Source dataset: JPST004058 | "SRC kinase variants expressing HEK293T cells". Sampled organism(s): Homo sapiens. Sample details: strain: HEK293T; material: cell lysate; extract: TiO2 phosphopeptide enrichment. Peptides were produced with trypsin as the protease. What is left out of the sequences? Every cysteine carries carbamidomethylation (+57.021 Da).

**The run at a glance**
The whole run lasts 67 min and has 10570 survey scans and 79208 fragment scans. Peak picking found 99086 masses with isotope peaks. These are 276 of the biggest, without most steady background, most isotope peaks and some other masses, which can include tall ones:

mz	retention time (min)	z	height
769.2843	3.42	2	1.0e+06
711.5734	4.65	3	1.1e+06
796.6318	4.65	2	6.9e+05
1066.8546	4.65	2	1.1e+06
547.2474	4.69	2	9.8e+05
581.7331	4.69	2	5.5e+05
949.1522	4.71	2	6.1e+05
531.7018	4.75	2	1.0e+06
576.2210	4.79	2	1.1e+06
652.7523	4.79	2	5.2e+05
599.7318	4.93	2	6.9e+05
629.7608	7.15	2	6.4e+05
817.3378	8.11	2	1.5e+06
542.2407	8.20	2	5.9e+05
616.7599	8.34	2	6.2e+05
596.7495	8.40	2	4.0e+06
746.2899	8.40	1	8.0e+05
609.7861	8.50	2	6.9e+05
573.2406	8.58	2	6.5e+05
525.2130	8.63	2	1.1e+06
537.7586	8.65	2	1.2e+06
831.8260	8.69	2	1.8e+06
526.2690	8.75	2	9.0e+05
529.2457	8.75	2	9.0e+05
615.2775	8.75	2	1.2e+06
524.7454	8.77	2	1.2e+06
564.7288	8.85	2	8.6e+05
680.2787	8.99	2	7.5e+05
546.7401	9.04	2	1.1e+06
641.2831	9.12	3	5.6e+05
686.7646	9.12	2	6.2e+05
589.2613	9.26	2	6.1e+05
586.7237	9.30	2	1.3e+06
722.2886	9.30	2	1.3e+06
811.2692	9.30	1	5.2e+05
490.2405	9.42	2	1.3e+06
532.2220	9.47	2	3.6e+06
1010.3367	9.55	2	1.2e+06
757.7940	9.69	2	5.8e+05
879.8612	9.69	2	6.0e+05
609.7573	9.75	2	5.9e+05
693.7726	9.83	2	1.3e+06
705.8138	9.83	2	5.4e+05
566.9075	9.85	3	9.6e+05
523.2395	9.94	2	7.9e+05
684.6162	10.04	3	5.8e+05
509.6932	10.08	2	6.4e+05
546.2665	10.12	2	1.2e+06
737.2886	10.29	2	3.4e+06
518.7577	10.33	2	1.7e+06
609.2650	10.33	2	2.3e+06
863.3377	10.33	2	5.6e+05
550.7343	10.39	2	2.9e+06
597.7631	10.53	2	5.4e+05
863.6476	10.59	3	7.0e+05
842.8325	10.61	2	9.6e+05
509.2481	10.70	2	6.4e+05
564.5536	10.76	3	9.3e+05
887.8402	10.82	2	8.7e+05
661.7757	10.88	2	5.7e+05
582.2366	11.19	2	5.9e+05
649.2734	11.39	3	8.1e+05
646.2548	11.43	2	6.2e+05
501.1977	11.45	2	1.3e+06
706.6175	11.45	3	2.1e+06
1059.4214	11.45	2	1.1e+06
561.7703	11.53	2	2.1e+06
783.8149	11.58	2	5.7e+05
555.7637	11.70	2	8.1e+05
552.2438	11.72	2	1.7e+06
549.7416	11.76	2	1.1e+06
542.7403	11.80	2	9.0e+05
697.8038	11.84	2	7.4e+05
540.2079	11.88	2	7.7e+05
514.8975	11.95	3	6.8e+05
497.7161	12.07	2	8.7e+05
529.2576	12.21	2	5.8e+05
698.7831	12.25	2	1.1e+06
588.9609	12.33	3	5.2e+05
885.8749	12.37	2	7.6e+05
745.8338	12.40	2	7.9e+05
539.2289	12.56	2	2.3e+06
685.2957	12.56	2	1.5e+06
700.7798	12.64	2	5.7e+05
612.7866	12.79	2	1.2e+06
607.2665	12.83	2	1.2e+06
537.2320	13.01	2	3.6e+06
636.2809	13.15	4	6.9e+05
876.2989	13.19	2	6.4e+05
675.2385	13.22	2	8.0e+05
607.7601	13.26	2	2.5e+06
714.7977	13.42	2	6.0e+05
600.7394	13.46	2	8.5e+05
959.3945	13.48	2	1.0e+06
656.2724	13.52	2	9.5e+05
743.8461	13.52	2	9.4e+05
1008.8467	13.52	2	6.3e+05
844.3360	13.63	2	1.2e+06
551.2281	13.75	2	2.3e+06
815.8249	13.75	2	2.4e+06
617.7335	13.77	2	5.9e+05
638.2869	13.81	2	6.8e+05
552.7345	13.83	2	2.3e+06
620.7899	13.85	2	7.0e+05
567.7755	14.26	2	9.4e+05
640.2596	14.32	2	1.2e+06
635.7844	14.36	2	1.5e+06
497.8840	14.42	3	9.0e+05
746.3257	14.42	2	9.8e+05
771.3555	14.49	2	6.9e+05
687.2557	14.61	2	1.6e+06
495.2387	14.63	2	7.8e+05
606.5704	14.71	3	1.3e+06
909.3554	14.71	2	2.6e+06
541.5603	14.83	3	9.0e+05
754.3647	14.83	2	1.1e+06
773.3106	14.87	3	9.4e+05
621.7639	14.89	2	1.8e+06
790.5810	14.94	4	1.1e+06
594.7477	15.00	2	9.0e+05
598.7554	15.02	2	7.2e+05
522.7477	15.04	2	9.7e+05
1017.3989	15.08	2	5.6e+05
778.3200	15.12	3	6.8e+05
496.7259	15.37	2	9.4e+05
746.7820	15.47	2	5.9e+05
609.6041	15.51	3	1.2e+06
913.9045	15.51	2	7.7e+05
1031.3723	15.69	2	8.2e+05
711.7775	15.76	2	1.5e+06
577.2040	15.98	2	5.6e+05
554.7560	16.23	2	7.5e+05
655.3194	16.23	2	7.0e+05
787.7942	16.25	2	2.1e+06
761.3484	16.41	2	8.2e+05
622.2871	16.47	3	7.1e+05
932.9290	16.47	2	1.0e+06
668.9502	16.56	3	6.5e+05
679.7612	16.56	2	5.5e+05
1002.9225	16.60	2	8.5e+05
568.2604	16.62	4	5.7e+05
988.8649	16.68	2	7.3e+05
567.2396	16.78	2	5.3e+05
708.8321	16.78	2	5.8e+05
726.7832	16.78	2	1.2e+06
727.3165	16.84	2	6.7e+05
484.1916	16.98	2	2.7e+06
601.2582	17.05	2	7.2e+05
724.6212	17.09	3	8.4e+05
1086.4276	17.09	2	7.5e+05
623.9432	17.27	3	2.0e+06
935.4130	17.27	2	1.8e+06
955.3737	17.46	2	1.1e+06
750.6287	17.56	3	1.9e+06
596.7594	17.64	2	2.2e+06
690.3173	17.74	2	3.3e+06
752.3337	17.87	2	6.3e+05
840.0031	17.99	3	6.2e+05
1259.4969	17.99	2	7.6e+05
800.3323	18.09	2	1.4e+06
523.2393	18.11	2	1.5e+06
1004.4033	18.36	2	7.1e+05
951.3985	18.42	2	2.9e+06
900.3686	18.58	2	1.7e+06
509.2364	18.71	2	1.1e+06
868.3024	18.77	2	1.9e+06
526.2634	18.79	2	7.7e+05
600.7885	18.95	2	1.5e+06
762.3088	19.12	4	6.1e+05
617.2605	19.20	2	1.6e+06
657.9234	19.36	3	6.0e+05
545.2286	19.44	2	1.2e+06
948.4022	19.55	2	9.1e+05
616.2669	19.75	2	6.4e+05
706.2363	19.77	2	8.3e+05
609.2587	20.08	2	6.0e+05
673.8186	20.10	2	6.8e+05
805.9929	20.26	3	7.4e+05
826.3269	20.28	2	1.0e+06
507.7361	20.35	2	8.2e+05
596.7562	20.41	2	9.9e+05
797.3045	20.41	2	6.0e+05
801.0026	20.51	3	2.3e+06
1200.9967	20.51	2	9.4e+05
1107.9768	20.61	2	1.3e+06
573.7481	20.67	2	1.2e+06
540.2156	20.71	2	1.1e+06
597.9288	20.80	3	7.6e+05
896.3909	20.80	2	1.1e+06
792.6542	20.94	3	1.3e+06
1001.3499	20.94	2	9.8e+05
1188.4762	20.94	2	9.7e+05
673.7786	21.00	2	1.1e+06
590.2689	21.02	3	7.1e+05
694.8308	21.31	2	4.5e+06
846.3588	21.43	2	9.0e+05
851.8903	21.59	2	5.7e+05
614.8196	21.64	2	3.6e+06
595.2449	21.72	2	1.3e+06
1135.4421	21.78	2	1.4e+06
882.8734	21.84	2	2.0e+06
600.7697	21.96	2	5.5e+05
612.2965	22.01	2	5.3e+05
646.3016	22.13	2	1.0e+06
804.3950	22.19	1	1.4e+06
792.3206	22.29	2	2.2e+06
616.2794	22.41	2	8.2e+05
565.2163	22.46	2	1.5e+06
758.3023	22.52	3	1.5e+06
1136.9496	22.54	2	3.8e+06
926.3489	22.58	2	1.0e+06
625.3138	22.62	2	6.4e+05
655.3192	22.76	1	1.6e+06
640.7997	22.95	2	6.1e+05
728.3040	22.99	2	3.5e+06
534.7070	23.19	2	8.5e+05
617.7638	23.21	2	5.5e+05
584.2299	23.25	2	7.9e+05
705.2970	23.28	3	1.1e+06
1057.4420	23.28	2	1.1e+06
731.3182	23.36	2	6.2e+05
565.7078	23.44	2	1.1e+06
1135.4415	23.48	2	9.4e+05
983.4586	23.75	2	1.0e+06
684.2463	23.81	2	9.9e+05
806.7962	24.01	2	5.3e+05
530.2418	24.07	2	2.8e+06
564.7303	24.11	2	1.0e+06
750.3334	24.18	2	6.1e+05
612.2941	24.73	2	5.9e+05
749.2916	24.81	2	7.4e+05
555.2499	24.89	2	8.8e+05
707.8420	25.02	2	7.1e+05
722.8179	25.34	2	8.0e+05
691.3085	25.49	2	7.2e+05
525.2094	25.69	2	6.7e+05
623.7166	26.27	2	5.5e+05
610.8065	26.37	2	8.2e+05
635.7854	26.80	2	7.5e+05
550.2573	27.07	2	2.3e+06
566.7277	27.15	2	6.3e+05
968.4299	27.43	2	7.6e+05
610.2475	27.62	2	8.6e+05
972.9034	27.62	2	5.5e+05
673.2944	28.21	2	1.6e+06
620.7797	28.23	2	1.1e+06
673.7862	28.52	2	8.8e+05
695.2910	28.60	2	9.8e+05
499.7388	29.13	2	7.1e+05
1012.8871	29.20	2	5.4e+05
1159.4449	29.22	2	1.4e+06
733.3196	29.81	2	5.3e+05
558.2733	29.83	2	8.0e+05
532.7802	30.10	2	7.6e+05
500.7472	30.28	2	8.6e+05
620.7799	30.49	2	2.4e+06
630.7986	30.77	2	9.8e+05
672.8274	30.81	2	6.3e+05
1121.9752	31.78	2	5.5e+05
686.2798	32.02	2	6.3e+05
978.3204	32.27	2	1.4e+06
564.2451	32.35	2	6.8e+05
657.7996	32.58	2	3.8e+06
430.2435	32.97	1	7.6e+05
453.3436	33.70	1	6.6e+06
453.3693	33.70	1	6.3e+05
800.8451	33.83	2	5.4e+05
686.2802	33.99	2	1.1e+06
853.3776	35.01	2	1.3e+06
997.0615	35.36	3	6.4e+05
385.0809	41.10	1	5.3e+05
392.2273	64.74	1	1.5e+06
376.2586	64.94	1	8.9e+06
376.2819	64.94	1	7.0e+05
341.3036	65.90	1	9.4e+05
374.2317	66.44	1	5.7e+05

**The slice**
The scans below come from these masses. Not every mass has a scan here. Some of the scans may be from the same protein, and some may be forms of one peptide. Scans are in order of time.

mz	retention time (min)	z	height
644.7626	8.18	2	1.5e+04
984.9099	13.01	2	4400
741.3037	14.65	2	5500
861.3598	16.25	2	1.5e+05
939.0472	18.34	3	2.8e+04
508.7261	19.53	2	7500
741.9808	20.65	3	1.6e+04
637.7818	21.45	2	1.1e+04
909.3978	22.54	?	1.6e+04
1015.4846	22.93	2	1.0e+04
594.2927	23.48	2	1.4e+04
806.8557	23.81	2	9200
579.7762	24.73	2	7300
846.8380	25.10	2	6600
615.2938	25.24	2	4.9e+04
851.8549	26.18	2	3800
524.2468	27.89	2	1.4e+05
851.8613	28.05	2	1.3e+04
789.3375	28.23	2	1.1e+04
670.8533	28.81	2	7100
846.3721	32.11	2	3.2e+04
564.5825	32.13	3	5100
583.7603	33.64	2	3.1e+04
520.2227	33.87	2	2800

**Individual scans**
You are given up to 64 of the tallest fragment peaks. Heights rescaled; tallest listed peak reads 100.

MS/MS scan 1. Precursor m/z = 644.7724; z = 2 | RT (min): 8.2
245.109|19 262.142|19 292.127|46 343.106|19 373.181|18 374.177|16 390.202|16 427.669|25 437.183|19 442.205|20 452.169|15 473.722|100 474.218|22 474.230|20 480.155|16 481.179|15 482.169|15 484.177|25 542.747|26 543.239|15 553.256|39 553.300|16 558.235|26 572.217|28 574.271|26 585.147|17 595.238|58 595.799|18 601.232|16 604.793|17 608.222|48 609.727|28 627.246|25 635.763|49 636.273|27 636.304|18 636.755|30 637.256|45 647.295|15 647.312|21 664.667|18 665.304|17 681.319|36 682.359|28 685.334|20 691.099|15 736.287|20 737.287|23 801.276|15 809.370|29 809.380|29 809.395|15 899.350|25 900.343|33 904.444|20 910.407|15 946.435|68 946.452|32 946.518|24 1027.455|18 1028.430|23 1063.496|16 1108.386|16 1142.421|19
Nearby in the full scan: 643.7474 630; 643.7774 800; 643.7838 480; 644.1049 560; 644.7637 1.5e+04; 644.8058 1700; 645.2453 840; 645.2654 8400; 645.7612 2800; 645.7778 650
Hits: {"VY[Phospho]HQQYQDK": "99%"}
Ions assigned:
245.109 → y2-NH3
262.142 → y2
343.106 → b2
390.202 → y3
452.169 → a3
473.722 → y7^2
480.155 → b3
553.256 → y4
595.238 → y8^2
608.222 → b4
635.763 → precursor-H2O^2
681.319 → y5
736.287 → b5
809.380 → y6
899.350 → b6
946.435 → y7
1142.421 → b8

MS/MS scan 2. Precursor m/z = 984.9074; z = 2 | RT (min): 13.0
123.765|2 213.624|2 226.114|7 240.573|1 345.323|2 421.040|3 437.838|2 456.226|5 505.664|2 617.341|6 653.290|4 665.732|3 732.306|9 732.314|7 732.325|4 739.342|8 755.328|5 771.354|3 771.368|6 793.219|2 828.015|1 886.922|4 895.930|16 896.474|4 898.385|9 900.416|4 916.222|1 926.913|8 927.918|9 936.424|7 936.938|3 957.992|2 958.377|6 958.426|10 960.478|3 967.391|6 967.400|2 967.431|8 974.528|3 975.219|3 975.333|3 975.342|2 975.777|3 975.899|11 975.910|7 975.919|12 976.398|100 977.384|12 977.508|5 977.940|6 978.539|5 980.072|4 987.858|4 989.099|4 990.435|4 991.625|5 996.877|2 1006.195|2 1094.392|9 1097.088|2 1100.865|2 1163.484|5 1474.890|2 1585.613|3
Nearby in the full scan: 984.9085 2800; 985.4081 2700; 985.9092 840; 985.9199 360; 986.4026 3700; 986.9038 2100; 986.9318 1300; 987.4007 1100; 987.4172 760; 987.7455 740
Hits: {"QPASAQSTPSTT[Phospho]PHSS[Phospho]PK": "20%", "QPASAQSTPS[Phospho]TTPHSS[Phospho]PK": "15%", "QPASAQSTPSTT[Phospho]PHS[Phospho]SPK": "5%", "QPASAQSTPST[Phospho]TPHSS[Phospho]PK": "5%"}
Ions assigned under the best match:
226.114 → b2
653.290 → b7-NH3
732.306 → y6
771.368 → b8
975.899 → precursor-H2O^2
976.398 → precursor-NH3^2
1585.613 → y14

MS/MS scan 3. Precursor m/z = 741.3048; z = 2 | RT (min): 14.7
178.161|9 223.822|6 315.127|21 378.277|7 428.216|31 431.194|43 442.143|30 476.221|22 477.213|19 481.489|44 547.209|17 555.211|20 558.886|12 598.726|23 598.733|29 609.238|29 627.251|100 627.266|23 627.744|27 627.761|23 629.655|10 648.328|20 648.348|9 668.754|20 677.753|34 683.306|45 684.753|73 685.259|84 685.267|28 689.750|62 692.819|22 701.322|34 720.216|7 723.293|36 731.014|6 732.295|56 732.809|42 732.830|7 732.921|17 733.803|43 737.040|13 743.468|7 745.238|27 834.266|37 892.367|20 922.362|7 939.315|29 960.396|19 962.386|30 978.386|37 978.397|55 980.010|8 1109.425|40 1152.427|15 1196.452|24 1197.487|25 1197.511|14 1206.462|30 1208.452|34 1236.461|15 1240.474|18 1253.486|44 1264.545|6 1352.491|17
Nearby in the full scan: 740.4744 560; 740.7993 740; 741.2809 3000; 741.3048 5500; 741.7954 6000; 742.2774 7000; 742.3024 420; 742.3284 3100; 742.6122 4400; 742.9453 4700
Hits: {"LDGSMSY[Phospho]SEREK": "99%"}
Ions assigned:
555.211 → y8^2
598.733 → y9^2
627.251 → y10^2
648.328 → y5
684.753 → y11^2
685.259 → y11^2 13C
732.295 → precursor-H2O^2
834.266 → b7
960.396 → y7-H2O
978.397 → y7
1109.425 → y8
1196.452 → y9
1206.462 → b10
1236.461 → y10-NH3
1253.486 → y10

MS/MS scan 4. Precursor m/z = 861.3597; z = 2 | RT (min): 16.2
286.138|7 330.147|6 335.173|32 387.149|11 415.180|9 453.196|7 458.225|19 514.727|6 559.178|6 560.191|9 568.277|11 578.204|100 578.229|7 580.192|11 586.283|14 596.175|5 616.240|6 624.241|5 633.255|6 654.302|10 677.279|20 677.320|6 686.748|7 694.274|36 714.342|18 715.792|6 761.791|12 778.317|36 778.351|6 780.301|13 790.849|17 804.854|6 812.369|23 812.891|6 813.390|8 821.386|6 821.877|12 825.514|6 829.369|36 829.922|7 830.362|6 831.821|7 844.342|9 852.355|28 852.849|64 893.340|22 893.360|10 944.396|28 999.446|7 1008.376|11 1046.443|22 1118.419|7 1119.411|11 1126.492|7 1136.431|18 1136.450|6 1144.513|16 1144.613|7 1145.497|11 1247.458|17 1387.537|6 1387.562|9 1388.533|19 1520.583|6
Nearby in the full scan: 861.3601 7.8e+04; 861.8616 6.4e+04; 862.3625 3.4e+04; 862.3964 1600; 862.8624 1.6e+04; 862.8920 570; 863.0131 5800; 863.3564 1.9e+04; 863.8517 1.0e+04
Hits: {"AKEEQQDDTVY[Phospho]MGK": "99%"}
Ions assigned:
335.173 → y3
387.149 → internal-EEQ
458.225 → b4
559.178 → internal-DTVY[Phospho]
560.191 → y4-H2O
568.277 → b5-H2O
578.204 → y4
586.283 → b5
624.241 → y10-NH3^2
677.279 → y5
694.274 → b11^2
714.342 → b6
761.791 → y12^2
778.317 → y6
812.369 → precursor-H3PO4^2
829.369 → b7
852.355 → precursor-H2O^2
852.849 → precursor-NH3^2
893.340 → y7
944.396 → b8
1008.376 → y8
1118.419 → y9-H2O
1119.411 → y9-NH3
1126.492 → b10-H2O
1136.431 → y9
1144.513 → b10
1247.458 → y10-NH3
1387.537 → b11

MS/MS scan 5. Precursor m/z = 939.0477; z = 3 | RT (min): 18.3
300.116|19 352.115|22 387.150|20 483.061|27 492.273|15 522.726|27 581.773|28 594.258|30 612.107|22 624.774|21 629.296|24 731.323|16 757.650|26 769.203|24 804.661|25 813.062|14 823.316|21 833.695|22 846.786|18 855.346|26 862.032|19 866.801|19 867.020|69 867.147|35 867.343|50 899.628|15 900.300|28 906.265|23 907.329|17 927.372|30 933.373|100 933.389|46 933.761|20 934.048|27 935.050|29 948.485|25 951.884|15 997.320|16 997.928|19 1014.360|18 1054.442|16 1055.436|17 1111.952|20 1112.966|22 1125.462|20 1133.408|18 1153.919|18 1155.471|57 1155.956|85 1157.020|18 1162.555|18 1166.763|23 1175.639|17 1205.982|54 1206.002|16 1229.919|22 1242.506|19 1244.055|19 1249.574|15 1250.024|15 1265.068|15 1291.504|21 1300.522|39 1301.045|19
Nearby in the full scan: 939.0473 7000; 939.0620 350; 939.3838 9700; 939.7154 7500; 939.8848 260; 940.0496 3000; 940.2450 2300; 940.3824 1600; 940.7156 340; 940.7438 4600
Hits: {"SETSTSDNTETY[Phospho]QENTSSSGHPTFK": "80%"}
Ions assigned:
300.116 → b3-H2O
387.150 → b4-H2O
492.273 → y4
581.773 → y11^2
823.316 → y14-NH3^2
867.020 → y23^3
933.373 → precursor-NH3^3
1054.442 → y18^2
1111.952 → y19^2
1153.919 → b21-NH3^2
1155.471 → y20^2
1162.555 → y11
1205.982 → y21^2
1291.504 → y23-NH3^2

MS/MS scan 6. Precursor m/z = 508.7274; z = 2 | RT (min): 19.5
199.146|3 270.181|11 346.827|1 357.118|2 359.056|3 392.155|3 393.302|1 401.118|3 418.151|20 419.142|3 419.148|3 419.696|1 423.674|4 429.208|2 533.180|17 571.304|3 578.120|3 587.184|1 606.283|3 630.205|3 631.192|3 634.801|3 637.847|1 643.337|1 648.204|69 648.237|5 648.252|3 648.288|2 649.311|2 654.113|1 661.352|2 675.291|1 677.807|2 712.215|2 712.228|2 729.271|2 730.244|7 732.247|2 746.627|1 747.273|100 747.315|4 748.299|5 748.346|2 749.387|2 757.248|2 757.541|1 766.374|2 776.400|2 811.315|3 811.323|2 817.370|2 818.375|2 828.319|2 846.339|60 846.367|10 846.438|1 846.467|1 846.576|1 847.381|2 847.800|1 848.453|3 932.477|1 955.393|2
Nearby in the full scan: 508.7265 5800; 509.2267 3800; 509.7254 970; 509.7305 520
Hits: {"AVVVDDY[Phospho]R": "99%"}
Ions assigned:
199.146 → internal-VV
270.181 → b3
401.118 → y2-NH3
418.151 → y2
423.674 → y6^2
533.180 → y3
648.204 → y4
730.244 → y5-NH3
747.273 → y5
846.339 → y6

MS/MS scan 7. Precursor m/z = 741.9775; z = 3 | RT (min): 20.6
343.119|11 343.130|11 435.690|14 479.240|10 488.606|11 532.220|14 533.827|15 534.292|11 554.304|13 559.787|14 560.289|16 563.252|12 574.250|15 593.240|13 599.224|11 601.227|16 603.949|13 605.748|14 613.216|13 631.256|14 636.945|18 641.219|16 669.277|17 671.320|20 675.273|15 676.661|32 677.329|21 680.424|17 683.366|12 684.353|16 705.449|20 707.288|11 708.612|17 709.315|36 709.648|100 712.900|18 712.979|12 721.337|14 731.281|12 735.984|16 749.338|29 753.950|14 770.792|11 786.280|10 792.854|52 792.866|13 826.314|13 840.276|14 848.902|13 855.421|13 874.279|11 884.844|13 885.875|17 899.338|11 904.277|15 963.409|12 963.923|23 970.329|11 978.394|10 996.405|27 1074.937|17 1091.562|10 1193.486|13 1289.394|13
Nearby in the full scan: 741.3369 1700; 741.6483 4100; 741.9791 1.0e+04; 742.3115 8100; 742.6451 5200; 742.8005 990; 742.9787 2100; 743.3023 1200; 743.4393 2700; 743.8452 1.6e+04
Hits: {"MREDYDSVEQDGDEPGPQR with an M+1 precursor": "10%", "SLSS[Phospho]GESGPGS[Phospho]PTHSHSLSPR": "10%", "SLS[Phospho]SGESGPGS[Phospho]PTHSHSLSPR": "10%", "SLSSGES[Phospho]GPGS[Phospho]PTHSHSLSPR": "5%"}
Ions assigned under the best match:
532.220 → b4
554.304 → y5
605.748 → y11-NH3^2
735.984 → precursor-NH3^3
770.792 → b13^2
826.314 → b14-H2O^2
978.394 → b8-H2O
996.405 → b8

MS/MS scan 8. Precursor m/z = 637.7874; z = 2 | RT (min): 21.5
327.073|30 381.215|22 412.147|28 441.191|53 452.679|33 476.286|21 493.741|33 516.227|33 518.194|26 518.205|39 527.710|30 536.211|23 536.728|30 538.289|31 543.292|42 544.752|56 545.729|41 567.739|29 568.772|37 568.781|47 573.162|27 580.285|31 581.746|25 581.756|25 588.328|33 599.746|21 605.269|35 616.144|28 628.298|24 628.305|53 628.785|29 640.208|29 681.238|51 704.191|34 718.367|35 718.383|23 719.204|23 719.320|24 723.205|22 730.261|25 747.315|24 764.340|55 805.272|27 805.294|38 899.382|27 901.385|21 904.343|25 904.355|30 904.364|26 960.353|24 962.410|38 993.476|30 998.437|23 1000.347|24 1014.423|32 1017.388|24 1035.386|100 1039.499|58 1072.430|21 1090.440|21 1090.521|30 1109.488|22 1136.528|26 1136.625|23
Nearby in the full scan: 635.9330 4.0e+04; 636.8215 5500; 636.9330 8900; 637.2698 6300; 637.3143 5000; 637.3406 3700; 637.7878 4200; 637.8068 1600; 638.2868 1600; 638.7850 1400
Hits: {"LAEY[Phospho]ENLTNK": "90%"}
Ions assigned:
536.728 → y8-H2O^2
545.729 → y8^2
628.785 → precursor-H2O^2
718.367 → y6
1014.423 → b8
1072.430 → y8-H2O
1090.440 → y8

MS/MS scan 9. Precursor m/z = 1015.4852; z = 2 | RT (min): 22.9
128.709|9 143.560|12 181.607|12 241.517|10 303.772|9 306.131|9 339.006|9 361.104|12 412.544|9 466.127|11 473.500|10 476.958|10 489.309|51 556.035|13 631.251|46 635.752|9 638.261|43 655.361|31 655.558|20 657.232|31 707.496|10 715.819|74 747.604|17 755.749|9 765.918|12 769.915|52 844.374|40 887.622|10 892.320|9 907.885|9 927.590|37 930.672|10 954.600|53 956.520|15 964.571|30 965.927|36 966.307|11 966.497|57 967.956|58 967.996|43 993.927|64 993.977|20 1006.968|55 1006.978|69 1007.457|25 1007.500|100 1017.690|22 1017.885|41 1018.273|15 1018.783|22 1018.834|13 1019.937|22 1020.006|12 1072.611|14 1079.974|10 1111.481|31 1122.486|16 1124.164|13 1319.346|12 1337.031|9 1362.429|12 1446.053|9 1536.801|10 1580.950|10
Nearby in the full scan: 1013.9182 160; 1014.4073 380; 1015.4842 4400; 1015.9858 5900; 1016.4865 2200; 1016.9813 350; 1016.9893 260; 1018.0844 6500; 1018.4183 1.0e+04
Hits: {"RVEAAQET[Phospho]VADYQQTIK": "55%", "RVEAAQETVADY[Phospho]QQTIK": "5%"}
Ions assigned under the best match:
489.309 → y4
655.361 → b6
966.497 → y8
1006.968 → precursor-NH3^2

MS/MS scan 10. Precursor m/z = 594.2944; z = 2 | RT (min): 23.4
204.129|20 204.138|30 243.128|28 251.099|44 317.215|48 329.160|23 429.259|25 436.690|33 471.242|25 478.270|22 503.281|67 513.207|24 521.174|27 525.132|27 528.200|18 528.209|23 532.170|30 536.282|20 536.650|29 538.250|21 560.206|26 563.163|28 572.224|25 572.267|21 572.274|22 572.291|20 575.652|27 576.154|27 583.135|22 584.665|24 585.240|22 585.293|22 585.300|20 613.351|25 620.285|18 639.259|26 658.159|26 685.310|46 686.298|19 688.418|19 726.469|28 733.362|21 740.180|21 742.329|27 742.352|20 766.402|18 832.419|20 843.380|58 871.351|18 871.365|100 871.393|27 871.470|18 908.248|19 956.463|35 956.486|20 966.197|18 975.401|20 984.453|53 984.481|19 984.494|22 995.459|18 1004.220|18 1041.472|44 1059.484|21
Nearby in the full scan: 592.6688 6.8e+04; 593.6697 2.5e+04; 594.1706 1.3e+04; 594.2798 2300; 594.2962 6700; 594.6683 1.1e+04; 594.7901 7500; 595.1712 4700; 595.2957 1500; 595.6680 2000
Hits: {"RY[Phospho]TAIGELGK": "99%"}
Ions assigned:
317.215 → y3
503.281 → y5
572.224 → b4
585.293 → precursor-H2O^2
685.310 → b5
742.329 → b6
843.380 → a7
871.365 → b7
956.463 → a8
984.453 → b8
1041.472 → b9

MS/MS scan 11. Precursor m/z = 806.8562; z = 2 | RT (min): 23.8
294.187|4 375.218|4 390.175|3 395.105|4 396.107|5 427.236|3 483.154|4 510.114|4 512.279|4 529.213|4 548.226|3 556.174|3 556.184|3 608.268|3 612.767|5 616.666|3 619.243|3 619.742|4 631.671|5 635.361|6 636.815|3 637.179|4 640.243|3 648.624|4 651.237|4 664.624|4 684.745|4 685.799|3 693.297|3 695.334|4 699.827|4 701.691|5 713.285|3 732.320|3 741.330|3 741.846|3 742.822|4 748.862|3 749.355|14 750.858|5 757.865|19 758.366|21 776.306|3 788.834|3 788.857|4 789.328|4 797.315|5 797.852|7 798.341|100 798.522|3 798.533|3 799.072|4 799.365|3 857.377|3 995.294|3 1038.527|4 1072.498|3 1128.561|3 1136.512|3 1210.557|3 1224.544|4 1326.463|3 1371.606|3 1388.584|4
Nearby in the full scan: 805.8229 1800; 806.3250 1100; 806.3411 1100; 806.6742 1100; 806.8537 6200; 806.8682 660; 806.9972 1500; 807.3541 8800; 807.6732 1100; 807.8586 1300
Hits: {"QNFSSQS[Phospho]LEHVEK": "45%", "QNFSS[Phospho]QSLEHVEK": "35%", "QNFS[Phospho]SQSLEHVEK": "20%"}
Ions assigned under the best match:
375.218 → y3
390.175 → b3
512.279 → y4
619.742 → b10^2
636.815 → y11-H3PO4^2
685.799 → y11^2
742.822 → y12^2
757.865 → precursor-H3PO4^2
758.366 → precursor-H3PO4^2 13C
797.852 → precursor-H2O^2
798.341 → precursor-NH3^2

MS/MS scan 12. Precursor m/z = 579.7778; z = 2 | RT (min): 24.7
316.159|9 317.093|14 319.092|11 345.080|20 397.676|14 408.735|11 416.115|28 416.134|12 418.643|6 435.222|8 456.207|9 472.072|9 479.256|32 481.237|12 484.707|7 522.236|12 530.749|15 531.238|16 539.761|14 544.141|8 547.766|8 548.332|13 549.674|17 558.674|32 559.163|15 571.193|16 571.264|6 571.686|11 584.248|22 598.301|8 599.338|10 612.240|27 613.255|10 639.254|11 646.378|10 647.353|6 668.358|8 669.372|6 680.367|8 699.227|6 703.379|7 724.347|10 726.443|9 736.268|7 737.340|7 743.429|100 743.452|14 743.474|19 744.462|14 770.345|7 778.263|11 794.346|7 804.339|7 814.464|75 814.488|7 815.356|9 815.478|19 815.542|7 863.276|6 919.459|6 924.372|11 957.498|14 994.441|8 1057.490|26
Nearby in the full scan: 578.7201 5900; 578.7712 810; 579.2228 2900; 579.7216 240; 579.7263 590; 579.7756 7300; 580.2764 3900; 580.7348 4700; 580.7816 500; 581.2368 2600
Hits: {"TY[Phospho]APVISAEK": "99%"}
Ions assigned:
317.093 → a2
345.080 → b2
416.115 → b3
571.264 → precursor-NH3^2
584.248 → a5
612.240 → b5
646.378 → y6
743.429 → y7
794.346 → b7-H2O
814.464 → y8
994.441 → b9-H2O
1057.490 → y9

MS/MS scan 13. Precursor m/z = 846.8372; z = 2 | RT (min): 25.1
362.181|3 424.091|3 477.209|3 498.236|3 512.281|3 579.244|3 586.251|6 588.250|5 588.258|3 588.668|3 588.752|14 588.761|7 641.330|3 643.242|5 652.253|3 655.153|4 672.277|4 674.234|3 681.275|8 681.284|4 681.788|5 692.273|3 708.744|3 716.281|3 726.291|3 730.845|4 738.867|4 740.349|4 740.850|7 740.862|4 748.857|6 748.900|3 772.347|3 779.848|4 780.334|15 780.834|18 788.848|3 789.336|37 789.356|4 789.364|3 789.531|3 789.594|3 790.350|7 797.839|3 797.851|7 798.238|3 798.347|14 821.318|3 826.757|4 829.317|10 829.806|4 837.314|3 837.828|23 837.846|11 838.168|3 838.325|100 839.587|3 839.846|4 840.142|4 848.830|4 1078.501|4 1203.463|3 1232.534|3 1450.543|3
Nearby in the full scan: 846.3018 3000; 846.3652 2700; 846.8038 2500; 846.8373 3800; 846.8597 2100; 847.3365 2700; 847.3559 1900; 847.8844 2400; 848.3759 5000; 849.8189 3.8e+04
Hits: {"QNFSS[Phospho]QS[Phospho]LEHVEK": "70%", "QNFS[Phospho]SQS[Phospho]LEHVEK": "10%", "QNFS[Phospho]S[Phospho]QSLEHVEK": "5%"}
Ions assigned under the best match:
362.181 → a3
477.209 → b4
512.281 → y4
641.330 → y5
643.242 → y10-H2O^2
652.253 → y10^2
797.851 → precursor-H3PO4^2
837.828 → precursor-H2O^2
838.325 → precursor-NH3^2
1450.543 → y11

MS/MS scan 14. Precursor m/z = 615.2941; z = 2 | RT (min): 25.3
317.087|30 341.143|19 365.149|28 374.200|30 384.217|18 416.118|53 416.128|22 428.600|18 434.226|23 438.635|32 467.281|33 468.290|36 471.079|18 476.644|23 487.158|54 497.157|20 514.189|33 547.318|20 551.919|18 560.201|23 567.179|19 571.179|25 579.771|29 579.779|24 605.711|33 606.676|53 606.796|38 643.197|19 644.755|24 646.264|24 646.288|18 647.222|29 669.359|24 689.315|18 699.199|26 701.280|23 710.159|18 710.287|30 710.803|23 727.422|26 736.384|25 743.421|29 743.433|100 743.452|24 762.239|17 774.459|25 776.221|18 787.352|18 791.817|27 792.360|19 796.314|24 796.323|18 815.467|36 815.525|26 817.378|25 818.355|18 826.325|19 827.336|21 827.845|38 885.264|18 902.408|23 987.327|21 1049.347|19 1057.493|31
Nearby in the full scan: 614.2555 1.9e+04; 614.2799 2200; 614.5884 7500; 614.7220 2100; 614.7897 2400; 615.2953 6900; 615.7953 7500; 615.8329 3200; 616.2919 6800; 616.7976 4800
Compared with scan 12, the neutral mass is about 71.03 Da heavier. Recurring here: scan 12's y7 and y9. Shifted by that mass: that scan's b2 to 416.118 (b3 here), b3 to 487.158 (b4 here).
Hits: {"ATY[Phospho]APVISAEK": "99%"}
Ions assigned:
416.118 → b3
434.226 → y4
487.158 → b4
547.318 → y5
579.779 → y10^2
743.433 → y7
1057.493 → y9

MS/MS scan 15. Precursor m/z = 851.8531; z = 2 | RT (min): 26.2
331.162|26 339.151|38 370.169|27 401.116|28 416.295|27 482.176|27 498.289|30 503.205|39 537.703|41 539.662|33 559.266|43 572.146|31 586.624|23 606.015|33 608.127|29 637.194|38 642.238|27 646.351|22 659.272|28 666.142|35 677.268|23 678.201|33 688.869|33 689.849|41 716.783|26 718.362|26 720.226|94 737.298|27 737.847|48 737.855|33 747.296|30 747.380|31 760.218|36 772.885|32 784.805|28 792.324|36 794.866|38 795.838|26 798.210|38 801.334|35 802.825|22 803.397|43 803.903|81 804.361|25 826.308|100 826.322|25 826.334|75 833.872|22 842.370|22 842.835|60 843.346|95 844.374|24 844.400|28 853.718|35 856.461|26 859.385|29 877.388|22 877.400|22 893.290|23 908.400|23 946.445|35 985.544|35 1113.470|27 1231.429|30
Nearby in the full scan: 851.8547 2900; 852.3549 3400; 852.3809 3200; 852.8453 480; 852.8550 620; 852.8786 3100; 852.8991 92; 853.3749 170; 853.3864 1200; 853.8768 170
Hits: {"TQTGDSSSISSFSY[Phospho]R": "50%", "TQTGDSSSISS[Phospho]FSYR": "25%", "TQTGDSSSISSFS[Phospho]YR": "15%", "TQTGDSSSIS[Phospho]SFSYR": "5%"}
Ions assigned under the best match:
331.162 → b3
370.169 → b4-H2O
401.116 → y2-NH3
503.205 → b5
659.272 → b7-H2O
677.268 → b7
737.298 → y13^2
792.324 → y14-H2O^2
801.334 → y14^2
826.308 → y6
842.835 → precursor-H2O^2
843.346 → precursor-NH3^2
859.385 → b9-H2O
877.388 → b9
1113.470 → y9

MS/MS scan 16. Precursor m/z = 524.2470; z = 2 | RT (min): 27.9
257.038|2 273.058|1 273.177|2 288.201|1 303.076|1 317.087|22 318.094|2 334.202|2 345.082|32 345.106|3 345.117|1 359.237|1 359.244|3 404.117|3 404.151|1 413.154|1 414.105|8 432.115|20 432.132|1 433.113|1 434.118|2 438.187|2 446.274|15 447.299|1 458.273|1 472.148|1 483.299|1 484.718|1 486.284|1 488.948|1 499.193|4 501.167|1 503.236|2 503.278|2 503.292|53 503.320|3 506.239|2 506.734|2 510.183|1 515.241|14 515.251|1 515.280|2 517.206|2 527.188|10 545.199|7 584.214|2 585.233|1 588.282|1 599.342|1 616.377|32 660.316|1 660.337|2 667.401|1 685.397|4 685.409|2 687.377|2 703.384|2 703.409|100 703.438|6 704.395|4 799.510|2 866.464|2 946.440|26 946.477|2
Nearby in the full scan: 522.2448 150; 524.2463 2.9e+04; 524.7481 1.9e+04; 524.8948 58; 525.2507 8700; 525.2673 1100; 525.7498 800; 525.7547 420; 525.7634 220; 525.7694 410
Hits: {"TY[Phospho]SLGSALR": "99%"}
Ions assigned:
288.201 → y2
317.087 → a2
345.082 → b2
359.237 → y3
404.117 → a3
414.105 → b3-H2O
432.115 → b3
446.274 → y4
503.292 → y5
515.241 → precursor-H2O^2
517.206 → a4
527.188 → b4-H2O
545.199 → b4
584.214 → b5-H2O
599.342 → y6-NH3
616.377 → y6
685.397 → y7-H2O
703.409 → y7
946.440 → y8

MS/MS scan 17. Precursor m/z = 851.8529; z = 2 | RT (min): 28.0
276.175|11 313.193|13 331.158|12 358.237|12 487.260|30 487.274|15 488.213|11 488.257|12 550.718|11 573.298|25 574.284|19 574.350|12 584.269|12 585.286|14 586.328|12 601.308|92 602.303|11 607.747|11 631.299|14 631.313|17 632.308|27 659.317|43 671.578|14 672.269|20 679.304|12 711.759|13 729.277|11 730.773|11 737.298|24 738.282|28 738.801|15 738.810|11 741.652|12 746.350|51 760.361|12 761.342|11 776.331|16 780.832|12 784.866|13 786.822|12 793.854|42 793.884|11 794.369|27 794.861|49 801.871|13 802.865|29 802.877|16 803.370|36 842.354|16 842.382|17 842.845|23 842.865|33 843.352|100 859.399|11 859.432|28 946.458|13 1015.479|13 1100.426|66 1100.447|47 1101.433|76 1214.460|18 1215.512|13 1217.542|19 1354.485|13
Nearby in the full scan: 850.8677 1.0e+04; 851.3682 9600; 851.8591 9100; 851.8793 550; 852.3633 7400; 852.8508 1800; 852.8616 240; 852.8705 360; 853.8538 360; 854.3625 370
Hits: {"TQTGDSS[Phospho]SISSFSYR": "65%", "TQTGDS[Phospho]SSISSFSYR": "30%"}
Ions assigned under the best match:
331.158 → b3
659.317 → y5
737.298 → y13^2
746.350 → y6
802.865 → precursor-H3PO4^2
803.370 → precursor-H3PO4^2 13C
842.845 → precursor-H2O^2
843.352 → precursor-NH3^2
859.432 → y7
946.458 → y8
1015.479 → y9-H3PO4
1217.542 → y11-H3PO4

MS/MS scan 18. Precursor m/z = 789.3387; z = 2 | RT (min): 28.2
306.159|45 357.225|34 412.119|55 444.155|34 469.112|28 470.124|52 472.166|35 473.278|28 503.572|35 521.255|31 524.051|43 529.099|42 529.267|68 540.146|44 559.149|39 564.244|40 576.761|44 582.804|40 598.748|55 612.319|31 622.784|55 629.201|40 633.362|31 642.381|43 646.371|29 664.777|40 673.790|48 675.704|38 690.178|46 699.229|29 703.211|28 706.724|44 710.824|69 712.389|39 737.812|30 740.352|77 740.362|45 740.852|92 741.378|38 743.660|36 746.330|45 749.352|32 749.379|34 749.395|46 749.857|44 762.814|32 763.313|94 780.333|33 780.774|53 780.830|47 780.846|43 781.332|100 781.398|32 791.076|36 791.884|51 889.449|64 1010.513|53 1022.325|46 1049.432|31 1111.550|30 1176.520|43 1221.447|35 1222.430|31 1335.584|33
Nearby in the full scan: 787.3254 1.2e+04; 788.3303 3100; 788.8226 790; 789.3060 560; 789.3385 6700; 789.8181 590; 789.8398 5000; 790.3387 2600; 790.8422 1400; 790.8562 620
Hits: {"SRLGDLY[Phospho]EEEMR": "90%"}
Ions assigned:
306.159 → y2
357.225 → b3
529.267 → b5
564.244 → y4
740.352 → precursor-H3PO4^2
740.852 → precursor-H3PO4^2 13C
780.333 → precursor-H2O^2
780.830 → precursor-H2O^2 13C
1221.447 → y9

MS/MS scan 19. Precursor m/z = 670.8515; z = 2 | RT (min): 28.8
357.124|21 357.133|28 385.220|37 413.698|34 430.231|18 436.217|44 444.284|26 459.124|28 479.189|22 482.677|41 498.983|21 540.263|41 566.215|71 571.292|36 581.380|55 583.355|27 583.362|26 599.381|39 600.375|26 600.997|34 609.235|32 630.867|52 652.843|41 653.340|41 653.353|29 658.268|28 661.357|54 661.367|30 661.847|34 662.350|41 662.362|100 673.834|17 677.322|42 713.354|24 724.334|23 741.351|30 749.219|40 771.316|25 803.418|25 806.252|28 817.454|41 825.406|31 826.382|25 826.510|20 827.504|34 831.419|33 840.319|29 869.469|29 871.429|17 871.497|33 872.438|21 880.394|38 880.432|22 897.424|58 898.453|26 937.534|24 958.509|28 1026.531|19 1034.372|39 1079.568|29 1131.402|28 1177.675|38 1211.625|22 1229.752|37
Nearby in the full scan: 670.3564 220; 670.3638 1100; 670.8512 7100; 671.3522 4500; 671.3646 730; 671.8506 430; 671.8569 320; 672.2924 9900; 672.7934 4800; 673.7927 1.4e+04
Hits: {"REVVVY[Phospho]APLSK": "90%"}
Ions assigned:
385.220 → b3
413.698 → b6^2
444.284 → y4
583.355 → b5
661.847 → precursor-H2O^2
662.350 → precursor-NH3^2
826.382 → b6
880.394 → b7-NH3
897.424 → b7

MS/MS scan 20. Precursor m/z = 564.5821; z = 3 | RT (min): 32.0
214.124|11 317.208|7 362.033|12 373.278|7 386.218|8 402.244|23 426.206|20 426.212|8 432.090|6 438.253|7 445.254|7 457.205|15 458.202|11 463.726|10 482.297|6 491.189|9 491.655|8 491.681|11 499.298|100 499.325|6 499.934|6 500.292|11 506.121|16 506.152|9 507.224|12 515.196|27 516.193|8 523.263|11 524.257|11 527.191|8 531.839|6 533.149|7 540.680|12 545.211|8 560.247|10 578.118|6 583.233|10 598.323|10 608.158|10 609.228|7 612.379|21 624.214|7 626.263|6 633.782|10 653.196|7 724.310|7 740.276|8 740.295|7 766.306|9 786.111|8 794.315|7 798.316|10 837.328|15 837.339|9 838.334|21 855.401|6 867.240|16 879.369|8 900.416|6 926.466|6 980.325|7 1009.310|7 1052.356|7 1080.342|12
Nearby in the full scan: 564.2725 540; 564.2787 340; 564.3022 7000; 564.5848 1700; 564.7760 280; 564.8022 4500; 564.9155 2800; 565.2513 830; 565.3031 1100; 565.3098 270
Hits: {"GRPDPY[Phospho]AY[Phospho]IPLNR": "99%"}
Ions assigned:
402.244 → y3
426.212 → b4
463.726 → y7^2
499.298 → y4
523.263 → b5
540.680 → b8^2
612.379 → y5
633.782 → y9^2
766.306 → b6
837.328 → b7
855.401 → y6
867.240 → internal-PDPY[Phospho]AY[Phospho]
926.466 → y7
1052.356 → a8
1080.342 → b8

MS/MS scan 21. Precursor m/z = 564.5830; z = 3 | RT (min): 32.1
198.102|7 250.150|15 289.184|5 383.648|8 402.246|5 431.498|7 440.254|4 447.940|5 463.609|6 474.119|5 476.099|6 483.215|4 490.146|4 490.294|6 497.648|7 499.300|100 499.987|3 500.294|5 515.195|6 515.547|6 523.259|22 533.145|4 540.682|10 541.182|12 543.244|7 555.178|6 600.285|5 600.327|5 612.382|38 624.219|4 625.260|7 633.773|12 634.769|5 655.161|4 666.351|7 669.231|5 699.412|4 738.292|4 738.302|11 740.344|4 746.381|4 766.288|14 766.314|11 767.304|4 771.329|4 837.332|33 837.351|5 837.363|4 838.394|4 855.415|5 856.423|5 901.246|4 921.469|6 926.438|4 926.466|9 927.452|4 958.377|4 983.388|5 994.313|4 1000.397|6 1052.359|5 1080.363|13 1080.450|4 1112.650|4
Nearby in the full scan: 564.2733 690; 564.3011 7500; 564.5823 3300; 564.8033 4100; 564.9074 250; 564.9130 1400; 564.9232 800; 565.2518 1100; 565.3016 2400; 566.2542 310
The same precursor as scan 20 and at about the same time. Recurring here: that scan's b7, b8, b8^2, y3, y4, y5, y6 and y9^2.
Hits: {"GRPDPY[Phospho]AY[Phospho]IPLNR": "99%"}
Ions assigned:
250.150 → y4^2
383.648 → b6^2
402.246 → y3
499.300 → y4
523.259 → b5
540.682 → b8^2
541.182 → b8^2 13C
612.382 → y5
625.260 → y9-NH3^2
633.773 → y9^2
738.292 → a6
766.288 → b6
837.332 → b7
838.394 → y6-NH3
855.415 → y6
856.423 → y6 13C
926.438 → y7
1052.359 → a8
1080.363 → b8

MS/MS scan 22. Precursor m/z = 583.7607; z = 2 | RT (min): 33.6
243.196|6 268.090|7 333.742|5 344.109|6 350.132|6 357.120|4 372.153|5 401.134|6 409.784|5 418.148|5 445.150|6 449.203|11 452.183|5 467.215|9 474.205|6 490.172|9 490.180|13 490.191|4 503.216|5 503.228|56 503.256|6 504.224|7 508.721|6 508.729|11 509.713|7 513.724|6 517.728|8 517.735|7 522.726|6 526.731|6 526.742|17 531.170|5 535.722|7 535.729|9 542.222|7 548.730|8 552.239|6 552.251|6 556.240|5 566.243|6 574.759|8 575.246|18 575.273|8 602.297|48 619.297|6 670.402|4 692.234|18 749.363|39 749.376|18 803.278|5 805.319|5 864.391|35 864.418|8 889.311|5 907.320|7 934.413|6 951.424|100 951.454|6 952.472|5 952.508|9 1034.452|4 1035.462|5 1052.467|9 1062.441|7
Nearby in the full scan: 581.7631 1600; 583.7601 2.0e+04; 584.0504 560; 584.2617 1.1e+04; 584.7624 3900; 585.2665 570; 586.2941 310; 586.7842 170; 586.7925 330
Hits: {"NTSDFVY[Phospho]LK": "99%"}
Ions assigned:
357.120 → internal-Y[Phospho]L
401.134 → b4-NH3
449.203 → internal-SDFV
467.215 → y7-H2O^2
490.172 → internal-FVY[Phospho]
503.228 → y3
517.735 → y8-H2O^2
526.742 → y8^2
574.759 → precursor-H2O^2
575.246 → precursor-NH3^2
602.297 → y4
749.363 → y5
864.391 → y6
889.311 → b7-H2O
907.320 → b7
951.424 → y7
1034.452 → y8-H2O
1035.462 → y8-H2O 13C
1052.467 → y8

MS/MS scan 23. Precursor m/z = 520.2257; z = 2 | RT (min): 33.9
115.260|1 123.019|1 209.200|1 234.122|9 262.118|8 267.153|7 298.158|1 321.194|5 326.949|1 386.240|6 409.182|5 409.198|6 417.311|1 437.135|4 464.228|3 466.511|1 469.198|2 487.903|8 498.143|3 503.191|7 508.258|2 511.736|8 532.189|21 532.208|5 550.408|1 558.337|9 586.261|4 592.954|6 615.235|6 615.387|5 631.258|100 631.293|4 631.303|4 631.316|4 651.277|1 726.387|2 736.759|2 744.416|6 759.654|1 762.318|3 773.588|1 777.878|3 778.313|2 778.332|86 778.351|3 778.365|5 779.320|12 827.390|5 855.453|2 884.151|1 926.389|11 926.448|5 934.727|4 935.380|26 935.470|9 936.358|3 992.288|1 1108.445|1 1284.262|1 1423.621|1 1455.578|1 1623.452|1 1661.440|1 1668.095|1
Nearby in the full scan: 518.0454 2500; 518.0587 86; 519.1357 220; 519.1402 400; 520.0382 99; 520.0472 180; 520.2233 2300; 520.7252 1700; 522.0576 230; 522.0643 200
Hits: {"NFFVNY[Phospho]R": "85%"}
Ions assigned:
234.122 → a2
262.118 → b2
409.182 → b3
508.258 → b4
532.189 → y3
631.258 → y4
778.332 → y5

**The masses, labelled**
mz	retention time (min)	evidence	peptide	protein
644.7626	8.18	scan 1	VY[Phospho]HQQYQDK	PIK3R2
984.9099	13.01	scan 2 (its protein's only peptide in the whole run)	QPASAQSTPSTT[Phospho]PHSS[Phospho]PK (only a guess)	KIAA1191, if the peptide is right (rests on one peptide)
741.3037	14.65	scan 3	LDGSMSY[Phospho]SEREK	HELLS
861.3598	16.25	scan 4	AKEEQQDDTVY[Phospho]MGK	DCTN1
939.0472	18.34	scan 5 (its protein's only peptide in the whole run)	SETSTSDNTETY[Phospho]QENTSSSGHPTFK (uncertain)	RNF138, if the peptide is right (rests on one peptide)
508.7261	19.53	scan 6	AVVVDDY[Phospho]R	WDR55
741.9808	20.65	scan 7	MREDYDSVEQDGDEPGPQR with an M+1 precursor (only a guess)	RBM8A, if the peptide is right
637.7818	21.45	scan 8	LAEY[Phospho]ENLTNK	NIN
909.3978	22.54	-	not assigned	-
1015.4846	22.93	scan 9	RVEAAQET[Phospho]VADYQQTIK (uncertain)	DCTN1, if the peptide is right
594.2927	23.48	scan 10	RY[Phospho]TAIGELGK	TRUB1
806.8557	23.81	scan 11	QNFSSQS[Phospho]LEHVEK (site uncertain)	ERCC6L
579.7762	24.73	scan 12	TY[Phospho]APVISAEK	TUBA1B (or a close relative)
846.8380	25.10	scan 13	QNFSS[Phospho]QS[Phospho]LEHVEK (site uncertain)	ERCC6L
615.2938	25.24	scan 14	ATY[Phospho]APVISAEK	TUBA1B (or a close relative)
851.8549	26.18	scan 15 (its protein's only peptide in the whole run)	TQTGDSSSISSFSY[Phospho]R (site uncertain)	GRIPAP1 (rests on one peptide)
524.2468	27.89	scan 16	TY[Phospho]SLGSALR	VIM
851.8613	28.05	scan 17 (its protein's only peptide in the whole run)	TQTGDSS[Phospho]SISSFSYR (site uncertain)	GRIPAP1 (rests on one peptide)
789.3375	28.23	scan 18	SRLGDLY[Phospho]EEEMR	VIM
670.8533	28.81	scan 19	REVVVY[Phospho]APLSK	HELLS
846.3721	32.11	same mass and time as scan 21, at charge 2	GRPDPY[Phospho]AY[Phospho]IPLNR	RRP12
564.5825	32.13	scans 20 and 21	GRPDPY[Phospho]AY[Phospho]IPLNR	RRP12
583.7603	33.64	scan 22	NTSDFVY[Phospho]LK	DLG1 (or a close relative)
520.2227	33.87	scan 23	NFFVNY[Phospho]R	RCOR3 (or a close relative)

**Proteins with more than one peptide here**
- Scans 3 and 19: 2 peptides of Lymphoid-specific helicase (HELLS, Q9NRZ9). These scans cover residues 464-474 and 645-656 of its 838 residues.
- Scans 12 and 14: 2 peptides of Tubulin alpha-1B chain (TUBA1B, P68363). These scans cover residues 270-280 of its 451 residues. Each could also come from a close relative.
- Scans 16 and 18: 2 peptides of Vimentin (VIM, P08670). These scans cover residues 37-45 and 144-155 of its 466 residues.